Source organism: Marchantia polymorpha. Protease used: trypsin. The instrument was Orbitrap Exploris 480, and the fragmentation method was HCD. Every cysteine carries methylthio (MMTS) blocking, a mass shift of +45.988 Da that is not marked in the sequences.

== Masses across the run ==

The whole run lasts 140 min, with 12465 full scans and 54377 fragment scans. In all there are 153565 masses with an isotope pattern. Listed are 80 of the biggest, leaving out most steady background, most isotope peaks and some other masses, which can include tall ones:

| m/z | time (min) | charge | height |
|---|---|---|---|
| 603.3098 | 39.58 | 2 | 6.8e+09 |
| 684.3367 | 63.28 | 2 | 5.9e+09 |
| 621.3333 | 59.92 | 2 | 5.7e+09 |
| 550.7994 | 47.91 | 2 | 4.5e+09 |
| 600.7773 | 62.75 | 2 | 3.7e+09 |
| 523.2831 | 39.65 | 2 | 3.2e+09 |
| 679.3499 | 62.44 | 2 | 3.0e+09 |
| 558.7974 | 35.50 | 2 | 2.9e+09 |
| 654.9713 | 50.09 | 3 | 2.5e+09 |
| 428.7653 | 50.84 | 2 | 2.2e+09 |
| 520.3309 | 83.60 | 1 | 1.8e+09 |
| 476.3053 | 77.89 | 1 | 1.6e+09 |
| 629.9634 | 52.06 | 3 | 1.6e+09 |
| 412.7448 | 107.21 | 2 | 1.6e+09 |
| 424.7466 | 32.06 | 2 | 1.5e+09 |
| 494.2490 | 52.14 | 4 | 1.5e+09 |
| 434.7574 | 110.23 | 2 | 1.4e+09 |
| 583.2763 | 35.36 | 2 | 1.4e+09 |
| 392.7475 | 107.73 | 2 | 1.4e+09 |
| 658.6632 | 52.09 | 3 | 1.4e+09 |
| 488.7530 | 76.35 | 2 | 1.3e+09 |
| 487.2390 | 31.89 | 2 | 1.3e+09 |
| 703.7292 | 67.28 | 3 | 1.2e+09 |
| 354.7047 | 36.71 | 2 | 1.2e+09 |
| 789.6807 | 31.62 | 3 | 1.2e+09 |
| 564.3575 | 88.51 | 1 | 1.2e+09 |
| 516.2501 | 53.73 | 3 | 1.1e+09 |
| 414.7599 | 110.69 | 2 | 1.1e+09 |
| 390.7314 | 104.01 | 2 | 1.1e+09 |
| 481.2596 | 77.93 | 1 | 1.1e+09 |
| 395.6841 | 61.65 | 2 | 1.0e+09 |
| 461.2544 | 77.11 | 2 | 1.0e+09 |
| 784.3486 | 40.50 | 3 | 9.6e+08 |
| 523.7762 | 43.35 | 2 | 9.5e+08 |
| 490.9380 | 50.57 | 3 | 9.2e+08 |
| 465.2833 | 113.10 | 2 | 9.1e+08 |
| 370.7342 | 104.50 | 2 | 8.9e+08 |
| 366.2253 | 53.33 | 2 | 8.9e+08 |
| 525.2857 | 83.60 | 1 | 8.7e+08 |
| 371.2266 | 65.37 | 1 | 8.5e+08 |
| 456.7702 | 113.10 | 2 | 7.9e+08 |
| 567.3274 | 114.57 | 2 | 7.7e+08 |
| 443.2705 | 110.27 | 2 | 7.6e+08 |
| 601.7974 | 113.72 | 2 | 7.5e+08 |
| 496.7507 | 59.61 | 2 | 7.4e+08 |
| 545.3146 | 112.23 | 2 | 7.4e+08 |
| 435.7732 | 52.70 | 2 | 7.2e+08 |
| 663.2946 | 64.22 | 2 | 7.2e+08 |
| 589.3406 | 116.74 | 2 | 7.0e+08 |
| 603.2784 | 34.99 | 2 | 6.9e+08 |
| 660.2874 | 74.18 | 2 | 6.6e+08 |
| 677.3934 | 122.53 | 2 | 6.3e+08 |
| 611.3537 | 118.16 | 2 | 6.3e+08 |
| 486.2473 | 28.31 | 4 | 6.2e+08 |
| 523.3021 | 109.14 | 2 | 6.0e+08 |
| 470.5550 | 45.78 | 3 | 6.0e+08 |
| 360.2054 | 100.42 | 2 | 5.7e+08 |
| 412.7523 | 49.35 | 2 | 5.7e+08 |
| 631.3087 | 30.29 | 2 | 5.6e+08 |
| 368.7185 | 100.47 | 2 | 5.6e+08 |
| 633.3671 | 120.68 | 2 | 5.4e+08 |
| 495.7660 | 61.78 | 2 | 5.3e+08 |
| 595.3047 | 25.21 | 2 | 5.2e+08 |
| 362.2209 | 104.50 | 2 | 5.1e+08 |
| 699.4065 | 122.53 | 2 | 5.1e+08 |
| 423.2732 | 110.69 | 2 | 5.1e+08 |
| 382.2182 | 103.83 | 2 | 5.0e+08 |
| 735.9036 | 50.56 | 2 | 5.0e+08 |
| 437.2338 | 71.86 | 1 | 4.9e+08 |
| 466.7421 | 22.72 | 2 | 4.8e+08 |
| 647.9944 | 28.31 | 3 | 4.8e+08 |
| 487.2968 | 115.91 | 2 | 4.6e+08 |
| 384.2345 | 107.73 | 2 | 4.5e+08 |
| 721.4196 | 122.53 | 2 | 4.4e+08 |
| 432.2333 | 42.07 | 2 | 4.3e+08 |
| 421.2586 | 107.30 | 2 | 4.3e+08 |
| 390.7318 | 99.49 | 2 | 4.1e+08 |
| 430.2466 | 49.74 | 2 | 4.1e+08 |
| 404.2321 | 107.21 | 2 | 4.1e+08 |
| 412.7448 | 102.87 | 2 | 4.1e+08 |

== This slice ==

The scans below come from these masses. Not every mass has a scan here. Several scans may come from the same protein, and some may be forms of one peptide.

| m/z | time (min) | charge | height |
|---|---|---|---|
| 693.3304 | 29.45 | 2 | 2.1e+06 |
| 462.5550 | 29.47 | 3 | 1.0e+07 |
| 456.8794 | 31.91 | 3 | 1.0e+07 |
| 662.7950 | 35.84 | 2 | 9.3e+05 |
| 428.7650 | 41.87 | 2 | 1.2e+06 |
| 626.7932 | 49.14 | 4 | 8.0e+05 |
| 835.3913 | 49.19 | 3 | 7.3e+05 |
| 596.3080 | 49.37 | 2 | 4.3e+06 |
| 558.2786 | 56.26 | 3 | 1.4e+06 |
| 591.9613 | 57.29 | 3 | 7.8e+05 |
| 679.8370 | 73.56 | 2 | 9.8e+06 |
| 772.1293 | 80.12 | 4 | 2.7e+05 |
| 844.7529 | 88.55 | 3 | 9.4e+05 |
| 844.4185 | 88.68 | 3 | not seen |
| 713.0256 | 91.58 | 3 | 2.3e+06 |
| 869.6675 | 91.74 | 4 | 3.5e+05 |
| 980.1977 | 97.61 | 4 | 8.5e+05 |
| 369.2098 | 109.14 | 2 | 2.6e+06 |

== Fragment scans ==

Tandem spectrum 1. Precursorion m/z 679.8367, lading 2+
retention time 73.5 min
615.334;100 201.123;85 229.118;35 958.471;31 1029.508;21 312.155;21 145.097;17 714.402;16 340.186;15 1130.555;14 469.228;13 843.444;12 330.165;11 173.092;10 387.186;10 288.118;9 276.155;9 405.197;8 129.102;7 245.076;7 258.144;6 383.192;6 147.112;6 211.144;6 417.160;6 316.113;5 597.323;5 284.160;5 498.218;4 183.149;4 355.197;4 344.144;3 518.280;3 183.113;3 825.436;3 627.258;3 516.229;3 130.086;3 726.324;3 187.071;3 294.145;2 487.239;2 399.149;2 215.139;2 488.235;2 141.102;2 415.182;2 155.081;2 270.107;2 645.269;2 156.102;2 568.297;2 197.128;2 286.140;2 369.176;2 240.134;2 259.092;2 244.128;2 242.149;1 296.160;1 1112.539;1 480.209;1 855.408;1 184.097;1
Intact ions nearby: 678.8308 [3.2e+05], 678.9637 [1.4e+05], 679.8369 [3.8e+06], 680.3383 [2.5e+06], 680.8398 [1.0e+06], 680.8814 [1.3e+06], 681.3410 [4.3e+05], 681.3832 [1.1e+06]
Candidate peptides: {"DLTADEVPLEEK": "99%"}
What each peak is:
- y1-H2O, 129.102
- y1-NH3, 130.086
- int TA-CO, 145.097
- y1, 147.112
- int TA-H2O, 155.081
- int TA, 173.092
- int PL-CO, 183.149
- int AD, 187.071
- int VP, 197.128
- a2, 201.123
- int PL, 211.144
- int LT, 215.139
- b2, 229.118
- int DE, 245.076
- y2-H2O, 258.144
- int EE, 259.092
- int TAD-H2O, 270.107
- y2, 276.155
- int TAD, 288.118
- b3-H2O, 312.155
- int ADE, 316.113
- b3, 330.165
- int PLE, 340.186
- int DEV, 344.144
- b4-H2O, 383.192
- y3-H2O, 387.186
- y3, 405.197
- int ADEV, 415.182
- int TADE, 417.160
- int PLEE, 469.228
- a5, 488.235
- b5-H2O, 498.218
- b5, 516.229
- y4, 518.280
- y5-H2O, 597.323
- y5, 615.334
- b6-H2O, 627.258
- b6, 645.269
- y6, 714.402
- b7-H2O, 726.324
- y7-H2O, 825.436
- y7, 843.444
- y8, 958.471
- y9, 1029.508
- y10-H2O, 1112.539
- y10, 1130.555

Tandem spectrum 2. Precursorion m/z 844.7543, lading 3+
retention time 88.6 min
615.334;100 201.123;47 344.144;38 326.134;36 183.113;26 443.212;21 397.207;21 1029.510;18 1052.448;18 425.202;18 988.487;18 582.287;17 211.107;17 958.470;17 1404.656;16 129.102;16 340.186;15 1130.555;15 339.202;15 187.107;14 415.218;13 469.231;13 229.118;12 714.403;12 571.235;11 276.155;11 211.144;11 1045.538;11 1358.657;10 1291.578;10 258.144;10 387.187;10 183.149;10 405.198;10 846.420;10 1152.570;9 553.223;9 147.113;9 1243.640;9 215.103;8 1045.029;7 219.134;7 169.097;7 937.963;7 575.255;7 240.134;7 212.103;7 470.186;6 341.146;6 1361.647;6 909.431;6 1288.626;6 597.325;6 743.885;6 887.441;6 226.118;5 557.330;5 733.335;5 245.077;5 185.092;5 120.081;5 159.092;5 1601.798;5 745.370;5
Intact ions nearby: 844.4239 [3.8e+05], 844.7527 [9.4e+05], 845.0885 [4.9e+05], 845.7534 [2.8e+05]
Candidate peptides: {"EVDVITTTADKDLTADEVPLEEK via the M+1 peak": "99%"}
What each peak is:
- y1-H2O, 129.102
- y1, 147.113
- int PL-CO, 183.149
- int VD-CO, 187.107
- a2, 201.123
- b2-H2O, 211.107
- int PL, 211.144
- int VD, 215.103
- b2, 229.118
- int DE, 245.077
- y2-H2O, 258.144
- y2, 276.155
- b3-H2O, 326.134
- int PLE, 340.186
- b3, 344.144
- y3-H2O, 387.187
- y3, 405.198
- a4, 415.218
- b4-H2O, 425.202
- b4, 443.212
- int PLEE, 469.231
- y5-H2O, 597.325
- y5, 615.334
- y6, 714.403
- y13++, 743.885
- y16++, 887.441
- b17++, 909.431
- y17++, 937.963
- y8, 958.470
- y18++, 988.487
- y9, 1029.510
- y19++, 1045.029
- y19++ isotope, 1045.538
- y10, 1130.555
- y11, 1243.640
- b12, 1288.626
- y12, 1358.657
- y14, 1601.798

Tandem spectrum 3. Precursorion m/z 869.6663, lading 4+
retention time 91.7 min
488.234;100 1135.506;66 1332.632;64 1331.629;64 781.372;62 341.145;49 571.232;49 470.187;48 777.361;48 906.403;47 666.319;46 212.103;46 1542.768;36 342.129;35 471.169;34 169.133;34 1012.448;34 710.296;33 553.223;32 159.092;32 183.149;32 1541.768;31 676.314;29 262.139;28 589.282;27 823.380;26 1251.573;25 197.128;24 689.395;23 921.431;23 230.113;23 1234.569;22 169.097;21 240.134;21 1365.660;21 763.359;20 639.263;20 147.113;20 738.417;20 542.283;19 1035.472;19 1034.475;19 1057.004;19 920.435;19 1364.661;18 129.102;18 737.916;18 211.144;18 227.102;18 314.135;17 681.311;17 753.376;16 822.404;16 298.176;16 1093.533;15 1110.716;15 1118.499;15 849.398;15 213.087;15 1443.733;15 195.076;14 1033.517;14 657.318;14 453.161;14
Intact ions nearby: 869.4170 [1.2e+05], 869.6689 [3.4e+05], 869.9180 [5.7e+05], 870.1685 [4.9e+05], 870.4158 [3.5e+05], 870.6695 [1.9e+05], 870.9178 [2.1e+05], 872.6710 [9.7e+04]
Candidate peptides: {"ETTPLPEDEPAAIPNEETPLPVTQETSTPEDK": "99%"}
What each peak is:
- y1-H2O, 129.102
- y1, 147.113
- b2-H2O, 213.087
- int PAA, 240.134
- y2, 262.139
- int PVT, 298.176
- b3-H2O, 314.135
- int PNE, 341.145
- int PED, 342.129
- int PNEE, 470.187
- int PEDE, 471.169
- y4, 488.234
- b5, 542.283
- int PNEET, 571.232
- y5, 589.282
- int PEDEPA, 639.263
- y12-H2O++, 657.318
- y12++, 666.319
- y6, 676.314
- int PLPEDE, 681.311
- y7, 777.361
- y8, 906.403
- b9, 1012.448
- y10, 1135.506
- y11, 1234.569
- b12, 1251.573
- y12, 1331.629
- y12 isotope, 1332.632
- b13, 1364.661
- b13 isotope, 1365.660
- y14, 1541.768
- y14 isotope, 1542.768

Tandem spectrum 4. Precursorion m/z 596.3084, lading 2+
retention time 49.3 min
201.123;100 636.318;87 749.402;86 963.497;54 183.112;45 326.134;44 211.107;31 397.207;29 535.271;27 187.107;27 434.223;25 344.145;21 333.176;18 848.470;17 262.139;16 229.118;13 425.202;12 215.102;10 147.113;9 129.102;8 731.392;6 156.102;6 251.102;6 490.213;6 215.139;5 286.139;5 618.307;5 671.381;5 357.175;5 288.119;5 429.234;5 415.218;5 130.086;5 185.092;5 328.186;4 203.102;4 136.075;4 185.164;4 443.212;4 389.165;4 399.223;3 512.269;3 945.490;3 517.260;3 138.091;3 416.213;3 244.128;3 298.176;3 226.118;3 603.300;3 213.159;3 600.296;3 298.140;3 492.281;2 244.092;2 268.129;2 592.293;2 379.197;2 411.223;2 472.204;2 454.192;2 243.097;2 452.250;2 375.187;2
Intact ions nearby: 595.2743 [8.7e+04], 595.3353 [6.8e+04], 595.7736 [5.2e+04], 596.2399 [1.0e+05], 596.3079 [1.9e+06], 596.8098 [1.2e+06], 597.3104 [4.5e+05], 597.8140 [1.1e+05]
Candidate peptides: {"EVDVITTTADK": "99%"}
What each peak is:
- y1-H2O, 129.102
- y1-NH3, 130.086
- y1, 147.113
- int TT-H2O, 185.092
- int VI-CO, 185.164
- int VD-CO, 187.107
- a2, 201.123
- int TT, 203.102
- b2-H2O, 211.107
- int VI, 213.159
- int VD, 215.102
- int IT, 215.139
- b2, 229.118
- y2-H2O, 244.128
- y2, 262.139
- int TAD, 288.119
- b3-H2O, 326.134
- int DVI, 328.186
- y3, 333.176
- b3, 344.145
- int TTTA, 375.187
- int TTAD, 389.165
- a4, 415.218
- y4-H2O, 416.213
- b4-H2O, 425.202
- int DVIT, 429.234
- y4, 434.223
- b4, 443.212
- y5-H2O, 517.260
- y5, 535.271
- y6-H2O, 618.307
- y6, 636.318
- y7-H2O, 731.392
- y7, 749.402
- y8, 848.470
- y9-H2O, 945.490
- y9, 963.497

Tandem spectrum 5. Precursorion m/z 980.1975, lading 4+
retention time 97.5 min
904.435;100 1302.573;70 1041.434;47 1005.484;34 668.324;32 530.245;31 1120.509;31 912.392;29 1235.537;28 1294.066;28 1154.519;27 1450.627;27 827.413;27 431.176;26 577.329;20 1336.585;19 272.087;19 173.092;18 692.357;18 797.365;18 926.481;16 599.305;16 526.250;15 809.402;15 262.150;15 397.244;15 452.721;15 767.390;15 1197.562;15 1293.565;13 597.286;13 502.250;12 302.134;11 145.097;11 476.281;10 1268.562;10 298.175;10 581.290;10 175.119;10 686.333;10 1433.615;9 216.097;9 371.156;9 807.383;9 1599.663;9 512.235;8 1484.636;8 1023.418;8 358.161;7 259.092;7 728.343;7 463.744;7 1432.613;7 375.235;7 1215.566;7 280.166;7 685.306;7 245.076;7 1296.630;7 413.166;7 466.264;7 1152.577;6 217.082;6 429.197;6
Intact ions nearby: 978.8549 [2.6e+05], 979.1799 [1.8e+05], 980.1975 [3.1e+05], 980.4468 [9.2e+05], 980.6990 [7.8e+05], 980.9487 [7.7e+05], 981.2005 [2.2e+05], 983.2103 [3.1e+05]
Candidate peptides: {"TAEEVPTVVSDSVPPTTEAAEDEINTDDTPDDTTLSR": "99%"}
What each peak is:
- a2, 145.097
- b2, 173.092
- y1, 175.119
- int NT, 216.097
- int TD, 217.082
- int ED, 245.076
- int EE, 259.092
- y2, 262.150
- y5-H2O++, 280.166
- int VPT, 298.175
- b3, 302.134
- int EEV, 358.161
- y3, 375.235
- int VPTV, 397.244
- b4-H2O, 413.166
- int AEEV, 429.197
- b4, 431.176
- y8++, 452.721
- y4, 476.281
- a5, 502.250
- b5-H2O, 512.235
- int PPTTE, 526.250
- b5, 530.245
- y5, 577.329
- int PPTTEA, 597.286
- int PTVVSD, 599.305
- y6, 692.357
- b7, 728.343
- y7, 807.383
- b8-H2O, 809.402
- b8, 827.413
- y8, 904.435
- b9, 926.481
- y9, 1005.484
- y10, 1120.509
- b12-H2O, 1197.562
- b12, 1215.566
- y11, 1235.537
- y24-H2O++, 1293.565
- y24-NH3++, 1294.066
- b13-H2O, 1296.630
- y24++, 1302.573
- y12, 1336.585
- y13-H2O, 1432.613
- y13-H2O isotope, 1433.615
- y13, 1450.627

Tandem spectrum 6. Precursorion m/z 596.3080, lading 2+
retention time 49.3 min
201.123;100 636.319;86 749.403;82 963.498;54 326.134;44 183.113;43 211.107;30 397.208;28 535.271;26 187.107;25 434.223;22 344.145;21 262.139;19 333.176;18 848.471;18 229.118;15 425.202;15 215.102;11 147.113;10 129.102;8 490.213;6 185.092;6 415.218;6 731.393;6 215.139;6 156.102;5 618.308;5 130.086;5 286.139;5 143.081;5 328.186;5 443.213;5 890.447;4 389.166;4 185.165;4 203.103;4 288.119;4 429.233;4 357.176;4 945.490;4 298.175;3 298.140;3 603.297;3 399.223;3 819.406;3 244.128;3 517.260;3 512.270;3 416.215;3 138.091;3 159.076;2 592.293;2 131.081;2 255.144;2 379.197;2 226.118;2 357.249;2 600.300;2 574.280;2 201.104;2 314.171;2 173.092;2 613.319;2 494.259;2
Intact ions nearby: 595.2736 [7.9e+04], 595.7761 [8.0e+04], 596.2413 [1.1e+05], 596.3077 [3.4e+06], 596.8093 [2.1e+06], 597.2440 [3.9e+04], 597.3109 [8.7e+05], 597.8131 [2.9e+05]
The same precursor as scan 4 and at about the same time. Recurring here: that scan's y2, y3, y4, y5, y6, y7, y8 and y9.
Candidate peptides: {"EVDVITTTADK": "99%"}
What each peak is:
- y1-H2O, 129.102
- y1-NH3, 130.086
- y1, 147.113
- int TA, 173.092
- int TT-H2O, 185.092
- int VD-CO, 187.107
- a2, 201.123
- int TT, 203.103
- b2-H2O, 211.107
- int VD, 215.102
- int IT, 215.139
- b2, 229.118
- y2-H2O, 244.128
- y2, 262.139
- int TAD, 288.119
- int VDV, 314.171
- b3-H2O, 326.134
- int DVI, 328.186
- y3, 333.176
- b3, 344.145
- int TTAD, 389.166
- a4, 415.218
- y4-H2O, 416.215
- b4-H2O, 425.202
- int DVIT, 429.233
- y4, 434.223
- b4, 443.213
- y5-H2O, 517.260
- y5, 535.271
- y6-H2O, 618.308
- y6, 636.319
- y7-H2O, 731.393
- y7, 749.403
- y8, 848.471
- y9-H2O, 945.490
- y9, 963.498

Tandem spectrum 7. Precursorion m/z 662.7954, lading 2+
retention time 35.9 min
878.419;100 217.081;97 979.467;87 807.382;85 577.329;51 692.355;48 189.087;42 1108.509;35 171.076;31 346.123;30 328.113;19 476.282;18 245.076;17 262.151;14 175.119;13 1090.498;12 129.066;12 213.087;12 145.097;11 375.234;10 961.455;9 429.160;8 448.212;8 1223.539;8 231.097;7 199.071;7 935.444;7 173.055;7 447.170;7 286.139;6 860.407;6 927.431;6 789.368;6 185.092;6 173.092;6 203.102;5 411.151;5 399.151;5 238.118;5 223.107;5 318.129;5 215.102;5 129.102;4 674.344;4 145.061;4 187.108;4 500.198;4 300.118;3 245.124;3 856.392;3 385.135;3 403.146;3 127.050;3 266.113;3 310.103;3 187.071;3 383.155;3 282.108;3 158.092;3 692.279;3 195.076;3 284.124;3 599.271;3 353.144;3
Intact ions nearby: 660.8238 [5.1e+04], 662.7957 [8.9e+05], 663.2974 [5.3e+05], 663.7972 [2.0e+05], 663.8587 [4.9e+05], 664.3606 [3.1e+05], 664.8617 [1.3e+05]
Candidate peptides: {"TDETADDTTLSR": "99%"}
What each peak is:
- int TA-CO, 145.097
- y1-NH3, 158.092
- int TA, 173.092
- y1, 175.119
- int TT-H2O, 185.092
- int AD, 187.071
- a2, 189.087
- b2-H2O, 199.071
- int TT, 203.102
- int ET-H2O, 213.087
- b2, 217.081
- int ET, 231.097
- int DE, 245.076
- y2-NH3, 245.124
- y2, 262.151
- a3, 318.129
- b3-H2O, 328.113
- b3, 346.123
- y3, 375.234
- int TADD, 403.146
- b4-H2O, 429.160
- b4, 447.170
- y4, 476.282
- b5-H2O, 500.198
- y5, 577.329
- y6-H2O, 674.344
- y6, 692.355
- y7-H2O, 789.368
- y7, 807.382
- y8-H2O, 860.407
- y8, 878.419
- y9-H2O, 961.455
- y9, 979.467
- y10-H2O, 1090.498
- y10, 1108.509
- y11, 1223.539

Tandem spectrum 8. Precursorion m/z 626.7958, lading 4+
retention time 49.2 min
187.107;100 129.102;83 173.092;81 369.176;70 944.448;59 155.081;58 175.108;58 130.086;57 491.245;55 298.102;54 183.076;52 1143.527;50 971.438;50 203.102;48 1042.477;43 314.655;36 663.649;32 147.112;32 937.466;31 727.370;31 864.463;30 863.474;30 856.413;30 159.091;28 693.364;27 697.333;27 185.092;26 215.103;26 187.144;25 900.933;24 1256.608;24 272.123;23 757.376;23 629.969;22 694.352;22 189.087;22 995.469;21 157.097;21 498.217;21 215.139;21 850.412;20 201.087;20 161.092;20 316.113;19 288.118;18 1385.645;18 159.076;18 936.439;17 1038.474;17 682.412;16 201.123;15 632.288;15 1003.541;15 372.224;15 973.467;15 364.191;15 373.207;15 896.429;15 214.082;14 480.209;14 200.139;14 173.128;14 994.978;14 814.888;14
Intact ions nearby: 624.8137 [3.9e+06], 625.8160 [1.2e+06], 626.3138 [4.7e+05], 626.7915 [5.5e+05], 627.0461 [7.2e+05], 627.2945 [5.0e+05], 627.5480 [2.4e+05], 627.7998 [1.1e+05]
Candidate peptides: {"EADVTTSTADKELTADEVHSQEK": "99%"}
What each peak is:
- y1-H2O, 129.102
- y1-NH3, 130.086
- y1, 147.112
- int TS-CO, 161.092
- a2, 173.092
- int VT-CO, 173.128
- int TT-CO, 175.108
- b2-H2O, 183.076
- int TT-H2O, 185.092
- int DV-CO, 187.107
- int LT-CO, 187.144
- int TS, 189.087
- b2, 201.087
- int VT, 201.123
- int TT, 203.102
- int DV, 215.103
- int LT, 215.139
- a3, 288.118
- b3-H2O, 298.102
- y5++, 314.655
- b3, 316.113
- y6++, 364.191
- y4, 491.245
- b5-H2O, 498.217
- y17+++, 629.969
- y18+++, 663.649
- y19+++, 697.333
- y6, 727.370
- y13++, 757.376
- y14++, 814.888
- y15++, 850.412
- y7, 856.413
- y16++, 900.933
- y17++, 944.448
- y8, 971.438
- y18++, 994.978
- y9, 1042.477
- y10, 1143.527
- y11, 1256.608
- y12, 1385.645

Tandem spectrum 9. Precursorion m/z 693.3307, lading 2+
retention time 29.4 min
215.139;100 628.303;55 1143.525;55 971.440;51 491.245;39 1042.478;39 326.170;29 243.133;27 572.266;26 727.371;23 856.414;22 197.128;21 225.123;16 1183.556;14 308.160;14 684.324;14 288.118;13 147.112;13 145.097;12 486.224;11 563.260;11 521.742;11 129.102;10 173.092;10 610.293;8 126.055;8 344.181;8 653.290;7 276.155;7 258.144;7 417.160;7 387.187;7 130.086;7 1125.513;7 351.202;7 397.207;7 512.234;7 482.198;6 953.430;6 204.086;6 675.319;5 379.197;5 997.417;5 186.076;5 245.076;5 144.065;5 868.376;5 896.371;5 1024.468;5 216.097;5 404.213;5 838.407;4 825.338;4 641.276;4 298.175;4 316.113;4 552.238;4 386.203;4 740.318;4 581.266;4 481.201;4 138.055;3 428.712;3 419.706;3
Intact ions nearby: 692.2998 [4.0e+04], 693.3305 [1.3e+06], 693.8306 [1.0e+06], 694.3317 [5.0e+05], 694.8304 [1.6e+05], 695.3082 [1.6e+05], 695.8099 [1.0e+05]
Compared with scan 8, this peptide measures about 1118.51 Da lighter. The peaks in common include that scan's y1, y4, y6, y7, y8, y9 and y10.
Candidate peptides: {"ELTADEVHSQEK": "99%"}
What each peak is:
- y1-H2O, 129.102
- y1-NH3, 130.086
- int TA-CO, 145.097
- y1, 147.112
- int TA, 173.092
- a2, 215.139
- int SQ, 216.097
- b2-H2O, 225.123
- b2, 243.133
- int DE, 245.076
- y2-H2O, 258.144
- y2, 276.155
- int TAD, 288.118
- int ADE, 316.113
- b3-H2O, 326.170
- b3, 344.181
- y3-H2O, 386.203
- y3-NH3, 387.187
- b4-H2O, 397.207
- y3, 404.213
- int TADE, 417.160
- y7-H2O++, 419.706
- y7++, 428.712
- int DEVH, 481.201
- int HSQE, 482.198
- y8++, 486.224
- y4, 491.245
- b5-H2O, 512.234
- y9++, 521.742
- y10-H2O++, 563.260
- y10++, 572.266
- y5-H2O, 610.293
- y5, 628.303
- b6-H2O, 641.276
- p-H2O++, 684.324
- y6, 727.371
- y7-H2O, 838.407
- y7, 856.414
- y8-H2O, 953.430
- y8, 971.440
- y9-H2O, 1024.468
- y9, 1042.478
- y10-H2O, 1125.513
- y10, 1143.525

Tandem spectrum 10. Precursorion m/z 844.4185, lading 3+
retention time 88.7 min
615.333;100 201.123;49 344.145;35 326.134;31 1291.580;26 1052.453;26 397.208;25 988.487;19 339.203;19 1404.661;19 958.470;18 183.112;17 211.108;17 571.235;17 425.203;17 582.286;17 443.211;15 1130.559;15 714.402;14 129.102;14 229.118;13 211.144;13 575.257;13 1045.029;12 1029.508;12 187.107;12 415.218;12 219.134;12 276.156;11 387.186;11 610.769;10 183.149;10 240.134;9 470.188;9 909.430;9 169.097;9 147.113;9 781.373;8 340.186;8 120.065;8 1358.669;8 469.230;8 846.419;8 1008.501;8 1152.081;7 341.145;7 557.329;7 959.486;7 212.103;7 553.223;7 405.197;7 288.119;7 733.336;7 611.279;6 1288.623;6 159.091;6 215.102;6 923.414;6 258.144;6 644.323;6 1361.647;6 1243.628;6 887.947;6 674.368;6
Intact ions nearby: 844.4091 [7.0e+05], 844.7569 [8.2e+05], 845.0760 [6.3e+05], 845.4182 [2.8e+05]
Compared with scan 1, this peptide measures about 1172.57 Da heavier. Shared peaks include that scan's y1, y2, y3, y5, y6, y8, y9 and y10.
Candidate peptides: {"EVDVITTTADKDLTADEVPLEEK": "90%"}
What each peak is:
- y1-H2O, 129.102
- y1, 147.113
- int PL-CO, 183.149
- int VD-CO, 187.107
- a2, 201.123
- b2-H2O, 211.108
- int PL, 211.144
- int VD, 215.102
- b2, 229.118
- y2-H2O, 258.144
- y2, 276.156
- int TAD, 288.119
- b3-H2O, 326.134
- int PLE, 340.186
- b3, 344.145
- y3-H2O, 387.186
- y3, 405.197
- a4, 415.218
- b4-H2O, 425.203
- b4, 443.211
- int PLEE, 469.230
- y5, 615.333
- y6, 714.402
- b17++, 909.430
- y8, 958.470
- y18++, 988.487
- y9, 1029.508
- y19++, 1045.029
- y10, 1130.559
- y21++, 1152.081
- b12, 1288.623
- y12, 1358.669

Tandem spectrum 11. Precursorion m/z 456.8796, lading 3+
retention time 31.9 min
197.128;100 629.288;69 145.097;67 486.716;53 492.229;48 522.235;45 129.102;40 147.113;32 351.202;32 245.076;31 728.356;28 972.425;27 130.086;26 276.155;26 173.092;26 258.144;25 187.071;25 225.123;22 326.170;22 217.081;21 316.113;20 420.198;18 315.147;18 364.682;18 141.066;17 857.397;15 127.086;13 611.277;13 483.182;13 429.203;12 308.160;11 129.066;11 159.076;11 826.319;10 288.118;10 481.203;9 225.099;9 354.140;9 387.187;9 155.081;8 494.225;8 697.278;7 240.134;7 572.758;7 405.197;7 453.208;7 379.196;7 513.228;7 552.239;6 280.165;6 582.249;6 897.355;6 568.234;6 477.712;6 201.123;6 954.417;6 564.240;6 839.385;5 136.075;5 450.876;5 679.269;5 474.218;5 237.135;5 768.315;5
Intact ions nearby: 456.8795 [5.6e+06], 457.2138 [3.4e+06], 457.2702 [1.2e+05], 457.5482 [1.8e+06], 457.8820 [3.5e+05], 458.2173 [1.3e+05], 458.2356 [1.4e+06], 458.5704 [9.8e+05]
Against scan 9, this peptide measures about 17.03 Da lighter. The peaks in common include that scan's y1 and y2. Shifted by that mass, divided by the ion's charge: scan 9's y3 to 387.187, y4 to 474.218, y5 to 611.277, y7 to 839.385, y7++ to 420.198.
Candidate peptides: {"ELTADEVHSQ[Ammonia-loss]EK": "75%"}
What each peak is:
- y1-H2O, 129.102
- y1-NH3, 130.086
- y1, 147.113
- b2-H2O, 225.123
- y2-H2O, 258.144
- y2, 276.155
- b3-H2O, 326.170
- y3, 387.187
- y7++, 420.198
- p-H2O+++, 450.876
- y4, 474.218
- y8++, 477.712
- y9++, 513.228
- y5, 611.277
- y7, 839.385
- y8, 954.417

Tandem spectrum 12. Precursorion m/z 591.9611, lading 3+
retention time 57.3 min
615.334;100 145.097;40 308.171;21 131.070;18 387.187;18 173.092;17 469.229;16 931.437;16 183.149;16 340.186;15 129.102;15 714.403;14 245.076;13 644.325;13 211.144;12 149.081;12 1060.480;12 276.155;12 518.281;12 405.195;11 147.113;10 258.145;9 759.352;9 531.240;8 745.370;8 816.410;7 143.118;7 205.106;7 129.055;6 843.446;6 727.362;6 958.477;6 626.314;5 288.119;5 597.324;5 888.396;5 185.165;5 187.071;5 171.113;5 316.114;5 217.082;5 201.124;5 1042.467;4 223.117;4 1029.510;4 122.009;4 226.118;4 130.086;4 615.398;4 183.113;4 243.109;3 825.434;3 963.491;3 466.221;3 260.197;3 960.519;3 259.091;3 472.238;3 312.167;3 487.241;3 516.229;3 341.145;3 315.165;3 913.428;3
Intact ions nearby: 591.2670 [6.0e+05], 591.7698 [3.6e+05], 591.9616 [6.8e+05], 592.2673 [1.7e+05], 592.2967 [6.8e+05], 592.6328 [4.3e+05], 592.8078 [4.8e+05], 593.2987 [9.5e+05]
Against scan 1, the neutral mass is about 415.20 Da heavier. The peaks in common include that scan's y2, y3, y4, y5, y6, y7, y8 and y9. Shifted by that mass: scan 1's b2 to 644.325 (b6 here), b3 to 745.370 (b7 here), b5 to 931.437 (b9 here), b6 to 1060.480 (b10 here).
Candidate peptides: {"TADKDLTADEVPLEEK": "99%"}
What each peak is:
- y1-H2O, 129.102
- y1-NH3, 130.086
- a2, 145.097
- y1, 147.113
- b2, 173.092
- int PL-CO, 183.149
- int AD, 187.071
- int PL, 211.144
- int DE-CO, 217.082
- int DE, 245.076
- y2-H2O, 258.145
- int EE, 259.091
- y2, 276.155
- b3, 288.119
- y5++, 308.171
- int ADK, 315.165
- int ADE, 316.114
- int PLE, 340.186
- y3-H2O, 387.187
- y3, 405.195
- b9++, 466.221
- int PLEE, 469.229
- int DKDL, 472.238
- y4, 518.281
- b5, 531.240
- y5-H2O, 597.324
- y5, 615.334
- b6-H2O, 626.314
- b6, 644.325
- y6, 714.403
- b7-H2O, 727.362
- b7, 745.370
- b8, 816.410
- y7-H2O, 825.434
- y7, 843.446
- b9-H2O, 913.428
- b9, 931.437
- y8, 958.477
- y9, 1029.510
- b10-H2O, 1042.467
- b10, 1060.480

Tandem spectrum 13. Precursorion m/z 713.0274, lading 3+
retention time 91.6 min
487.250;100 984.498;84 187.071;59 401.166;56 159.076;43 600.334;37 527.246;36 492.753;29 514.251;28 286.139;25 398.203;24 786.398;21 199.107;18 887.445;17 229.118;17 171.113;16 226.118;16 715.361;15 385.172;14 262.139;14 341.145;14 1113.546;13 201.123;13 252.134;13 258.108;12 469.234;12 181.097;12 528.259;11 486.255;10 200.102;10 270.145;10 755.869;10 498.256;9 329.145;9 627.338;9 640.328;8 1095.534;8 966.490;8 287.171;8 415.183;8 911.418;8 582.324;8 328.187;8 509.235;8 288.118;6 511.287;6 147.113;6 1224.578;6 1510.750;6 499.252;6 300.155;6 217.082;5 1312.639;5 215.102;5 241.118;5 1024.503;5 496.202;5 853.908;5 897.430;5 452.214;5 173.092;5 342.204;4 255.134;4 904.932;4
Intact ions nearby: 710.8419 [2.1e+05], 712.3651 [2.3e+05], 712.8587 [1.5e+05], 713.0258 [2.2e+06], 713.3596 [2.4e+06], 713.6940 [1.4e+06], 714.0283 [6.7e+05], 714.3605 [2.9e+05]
Candidate peptides: {"DAVDILPTAQEPTADLPQDK": "99%"}
What each peak is:
- y1, 147.113
- a2, 159.076
- int AV, 171.113
- int TA, 173.092
- int PT-H2O, 181.097
- b2, 187.071
- int PT, 199.107
- int AQ, 200.102
- int DI-CO, 201.123
- int VD, 215.102
- int PQ, 226.118
- int DI, 229.118
- int PTA-H2O, 252.134
- int QE, 258.108
- y2, 262.139
- int PTA, 270.145
- b3, 286.139
- int TAD, 288.118
- int ADL, 300.155
- int VDI, 328.187
- int AQE, 329.145
- int PQD, 341.145
- int DIL, 342.204
- int PTAD, 385.172
- int PTAQ, 398.203
- b4, 401.166
- a5, 486.255
- y4, 487.250
- y9++, 492.753
- int PTADL, 498.256
- b5, 514.251
- int PTAQE, 527.246
- y5-H2O, 582.324
- y5, 600.334
- b6, 627.338
- y6, 715.361
- y14++, 755.869
- y7, 786.398
- y8, 887.445
- y9-H2O, 966.490
- y9, 984.498
- y10-H2O, 1095.534
- y10, 1113.546
- y11-NH3, 1224.578
- y12, 1312.639

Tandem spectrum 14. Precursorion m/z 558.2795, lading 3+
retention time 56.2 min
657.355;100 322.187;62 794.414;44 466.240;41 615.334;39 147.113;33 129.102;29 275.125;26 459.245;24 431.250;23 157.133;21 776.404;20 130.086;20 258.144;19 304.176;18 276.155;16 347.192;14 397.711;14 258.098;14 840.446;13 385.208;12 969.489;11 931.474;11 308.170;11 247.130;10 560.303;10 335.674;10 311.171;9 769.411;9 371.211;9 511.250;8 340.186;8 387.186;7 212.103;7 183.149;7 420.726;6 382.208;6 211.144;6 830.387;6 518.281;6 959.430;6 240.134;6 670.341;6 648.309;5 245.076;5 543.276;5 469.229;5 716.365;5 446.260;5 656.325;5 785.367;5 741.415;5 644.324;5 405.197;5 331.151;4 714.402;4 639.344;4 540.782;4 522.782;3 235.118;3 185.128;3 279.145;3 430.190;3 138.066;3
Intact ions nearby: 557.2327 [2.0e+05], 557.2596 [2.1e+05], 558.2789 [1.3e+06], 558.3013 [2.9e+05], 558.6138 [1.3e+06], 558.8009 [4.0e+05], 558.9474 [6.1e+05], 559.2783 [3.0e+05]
Compared with scan 12, the neutral mass is about 101.04 Da lighter. Shared peaks include scan 12's y1, y2, y3, y4, y5, y5++ and y6. Shifted by that mass: that scan's b5 to 430.190 (b4 here), b6 to 543.276 (b5 here), b7 to 644.324 (b6 here), b9 to 830.387 (b8 here), b10 to 959.430 (b9 here).
Candidate peptides: {"ADKDLTADEVPLEEK": "99%"}
What each peak is:
- y1-H2O, 129.102
- y1-NH3, 130.086
- y1, 147.113
- y2-H2O, 258.144
- y2, 276.155
- y5++, 308.170
- int PLE, 340.186
- y3-H2O, 387.186
- y3, 405.197
- b4, 430.190
- int PLEE, 469.229
- y4, 518.281
- b5, 543.276
- y5, 615.334
- b6, 644.324
- y6, 714.402
- b8, 830.387
- b9, 959.430

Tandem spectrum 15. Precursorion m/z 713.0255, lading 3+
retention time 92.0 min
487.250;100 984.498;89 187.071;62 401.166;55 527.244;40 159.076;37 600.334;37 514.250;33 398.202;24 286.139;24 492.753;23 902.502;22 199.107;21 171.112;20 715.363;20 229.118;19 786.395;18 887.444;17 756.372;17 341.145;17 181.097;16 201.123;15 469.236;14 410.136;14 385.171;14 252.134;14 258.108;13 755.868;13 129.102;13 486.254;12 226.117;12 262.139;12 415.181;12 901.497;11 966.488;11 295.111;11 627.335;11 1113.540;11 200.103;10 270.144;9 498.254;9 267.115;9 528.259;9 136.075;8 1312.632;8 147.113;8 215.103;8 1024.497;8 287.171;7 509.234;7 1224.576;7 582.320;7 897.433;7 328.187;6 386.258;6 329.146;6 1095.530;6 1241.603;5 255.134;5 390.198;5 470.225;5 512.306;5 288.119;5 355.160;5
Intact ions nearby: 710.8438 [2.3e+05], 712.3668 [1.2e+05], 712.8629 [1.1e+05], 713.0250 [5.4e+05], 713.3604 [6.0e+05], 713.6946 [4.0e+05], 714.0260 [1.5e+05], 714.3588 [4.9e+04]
The same precursor as scan 13 and at about the same time. Shared peaks include scan 13's y6, y7, y8, y9, y9++, y10, y12 and y14++.
Candidate peptides: {"DAVDILPTAQEPTADLPQDK": "99%"}
What each peak is:
- y1-H2O, 129.102
- y1, 147.113
- a2, 159.076
- int AV, 171.112
- int PT-H2O, 181.097
- b2, 187.071
- int PT, 199.107
- int AQ, 200.103
- int DI-CO, 201.123
- int VD, 215.103
- int PQ, 226.117
- int DI, 229.118
- int PTA-H2O, 252.134
- int QE, 258.108
- y2, 262.139
- int PTA, 270.144
- b3, 286.139
- int TAD, 288.119
- int VDI, 328.187
- int AQE, 329.146
- int PQD, 341.145
- int QEP, 355.160
- int PTAD, 385.171
- y3, 390.198
- int PTAQ, 398.202
- b4, 401.166
- y4-H2O, 469.236
- y4-NH3, 470.225
- a5, 486.254
- y4, 487.250
- y9++, 492.753
- int PTADL, 498.254
- b5, 514.250
- int PTAQE, 527.244
- y5-H2O, 582.320
- y5, 600.334
- b6, 627.335
- y6, 715.363
- y14++, 755.868
- y14++ isotope, 756.372
- y7, 786.395
- y8, 887.444
- y9-H2O, 966.488
- y9, 984.498
- y10-H2O, 1095.530
- y10, 1113.540
- y11-NH3, 1224.576
- y11, 1241.603
- y12, 1312.632

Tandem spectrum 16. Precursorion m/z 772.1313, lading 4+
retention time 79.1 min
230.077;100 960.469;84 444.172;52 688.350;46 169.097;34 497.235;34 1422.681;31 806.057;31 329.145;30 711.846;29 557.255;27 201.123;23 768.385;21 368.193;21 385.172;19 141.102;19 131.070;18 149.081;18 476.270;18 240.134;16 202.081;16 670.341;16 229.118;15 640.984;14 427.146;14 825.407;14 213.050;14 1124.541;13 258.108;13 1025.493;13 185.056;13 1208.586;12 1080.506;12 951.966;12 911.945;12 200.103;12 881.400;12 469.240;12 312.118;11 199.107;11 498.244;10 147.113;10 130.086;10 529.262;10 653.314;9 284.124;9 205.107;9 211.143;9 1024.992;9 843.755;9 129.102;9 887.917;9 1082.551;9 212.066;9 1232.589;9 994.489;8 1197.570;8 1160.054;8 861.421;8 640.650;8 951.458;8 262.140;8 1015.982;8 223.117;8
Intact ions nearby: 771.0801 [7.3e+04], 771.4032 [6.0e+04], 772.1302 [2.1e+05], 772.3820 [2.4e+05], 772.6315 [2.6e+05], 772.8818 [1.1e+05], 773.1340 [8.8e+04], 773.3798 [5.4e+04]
Candidate peptides: {"DNVDILPAAQEPTADLPQDKEHPDTLDK": "99%"}
What each peak is:
- y1-H2O, 129.102
- y1-NH3, 130.086
- int PA-CO, 141.102
- y1, 147.113
- int PA, 169.097
- int PT, 199.107
- int AQ, 200.103
- int DI-CO, 201.123
- a2, 202.081
- int LP, 211.143
- b2-H2O, 212.066
- b2-NH3, 213.050
- int DI, 229.118
- b2, 230.077
- int PAA, 240.134
- int QE, 258.108
- y2, 262.140
- b3-NH3, 312.118
- b3, 329.145
- int PAAQ, 368.193
- int PTAD, 385.172
- b4-NH3, 427.146
- b4, 444.172
- int PQDK, 469.240
- y4, 476.270
- int PAAQE, 497.235
- a5, 529.262
- b5, 557.255
- y17+++, 640.650
- y17+++ isotope, 640.984
- b6-NH3, 653.314
- b6, 670.341
- y6, 688.350
- y12++, 711.846
- y13++, 768.385
- y22+++, 806.057
- y7, 825.407
- y23+++, 843.755
- y15++, 861.421
- y16++, 911.945
- y17-H2O++, 951.458
- y17-NH3++, 951.966
- y17++, 960.469
- y18-H2O++, 1015.982
- y18++, 1024.992
- y18++ isotope, 1025.493
- y19-NH3++, 1080.506
- y9, 1082.551
- y20++, 1124.541
- y21++, 1160.054
- y10, 1197.570
- y22++, 1208.586
- y12, 1422.681

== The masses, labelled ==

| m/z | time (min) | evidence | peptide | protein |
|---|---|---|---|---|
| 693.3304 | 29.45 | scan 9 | ELTADEVHSQEK | Uncharacterized protein (A0A2R6WKH0) |
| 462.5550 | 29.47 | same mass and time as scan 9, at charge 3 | ELTADEVHSQEK | Uncharacterized protein (A0A2R6WKH0) |
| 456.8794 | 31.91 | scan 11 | ELTADEVHSQ[Ammonia-loss]EK (uncertain) | Uncharacterized protein (A0A2R6WKH0), if the peptide is right |
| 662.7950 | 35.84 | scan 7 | TDETADDTTLSR | Uncharacterized protein (A0A2R6WKH0) |
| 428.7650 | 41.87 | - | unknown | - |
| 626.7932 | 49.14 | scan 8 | EADVTTSTADKELTADEVHSQEK | Uncharacterized protein (A0A2R6WKH0) |
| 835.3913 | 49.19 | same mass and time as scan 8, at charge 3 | EADVTTSTADKELTADEVHSQEK | Uncharacterized protein (A0A2R6WKH0) |
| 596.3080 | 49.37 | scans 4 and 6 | EVDVITTTADK | Uncharacterized protein (A0A2R6WKH0) |
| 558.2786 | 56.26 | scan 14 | ADKDLTADEVPLEEK | Uncharacterized protein (A0A2R6WKH0) |
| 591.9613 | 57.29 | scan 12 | TADKDLTADEVPLEEK | Uncharacterized protein (A0A2R6WKH0) |
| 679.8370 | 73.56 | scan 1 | DLTADEVPLEEK | Uncharacterized protein (A0A2R6WKH0) |
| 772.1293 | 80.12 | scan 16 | DNVDILPAAQEPTADLPQDKEHPDTLDK | Uncharacterized protein (A0A2R6WKH0) |
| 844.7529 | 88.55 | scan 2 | EVDVITTTADKDLTADEVPLEEK via the M+1 peak | Uncharacterized protein (A0A2R6WKH0) |
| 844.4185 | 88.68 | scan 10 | EVDVITTTADKDLTADEVPLEEK | Uncharacterized protein (A0A2R6WKH0) |
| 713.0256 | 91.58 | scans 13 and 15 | DAVDILPTAQEPTADLPQDK | Uncharacterized protein (A0A2R6WKH0) |
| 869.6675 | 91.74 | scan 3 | ETTPLPEDEPAAIPNEETPLPVTQETSTPEDK | Uncharacterized protein (A0A2R6WKH0) |
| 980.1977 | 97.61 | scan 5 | TAEEVPTVVSDSVPPTTEAAEDEINTDDTPDDTTLSR | Uncharacterized protein (A0A2R6WKH0) |
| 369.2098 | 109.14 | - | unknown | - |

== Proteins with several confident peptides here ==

- Scans 1, 2, 3, 4, 5, 6, 7, 8, 9, 10, 12, 13, 14, 15 and 16: 12 peptides of Uncharacterized protein (MARPO_0081s0068, A0A2R6WKH0). These scans cover residues 3011-3038, 3149-3171, 3250-3286, 3316-3347, 3375-3397, 3448-3467 and 3501-3512 of its 9934 residues. Scan 11 may belong here too.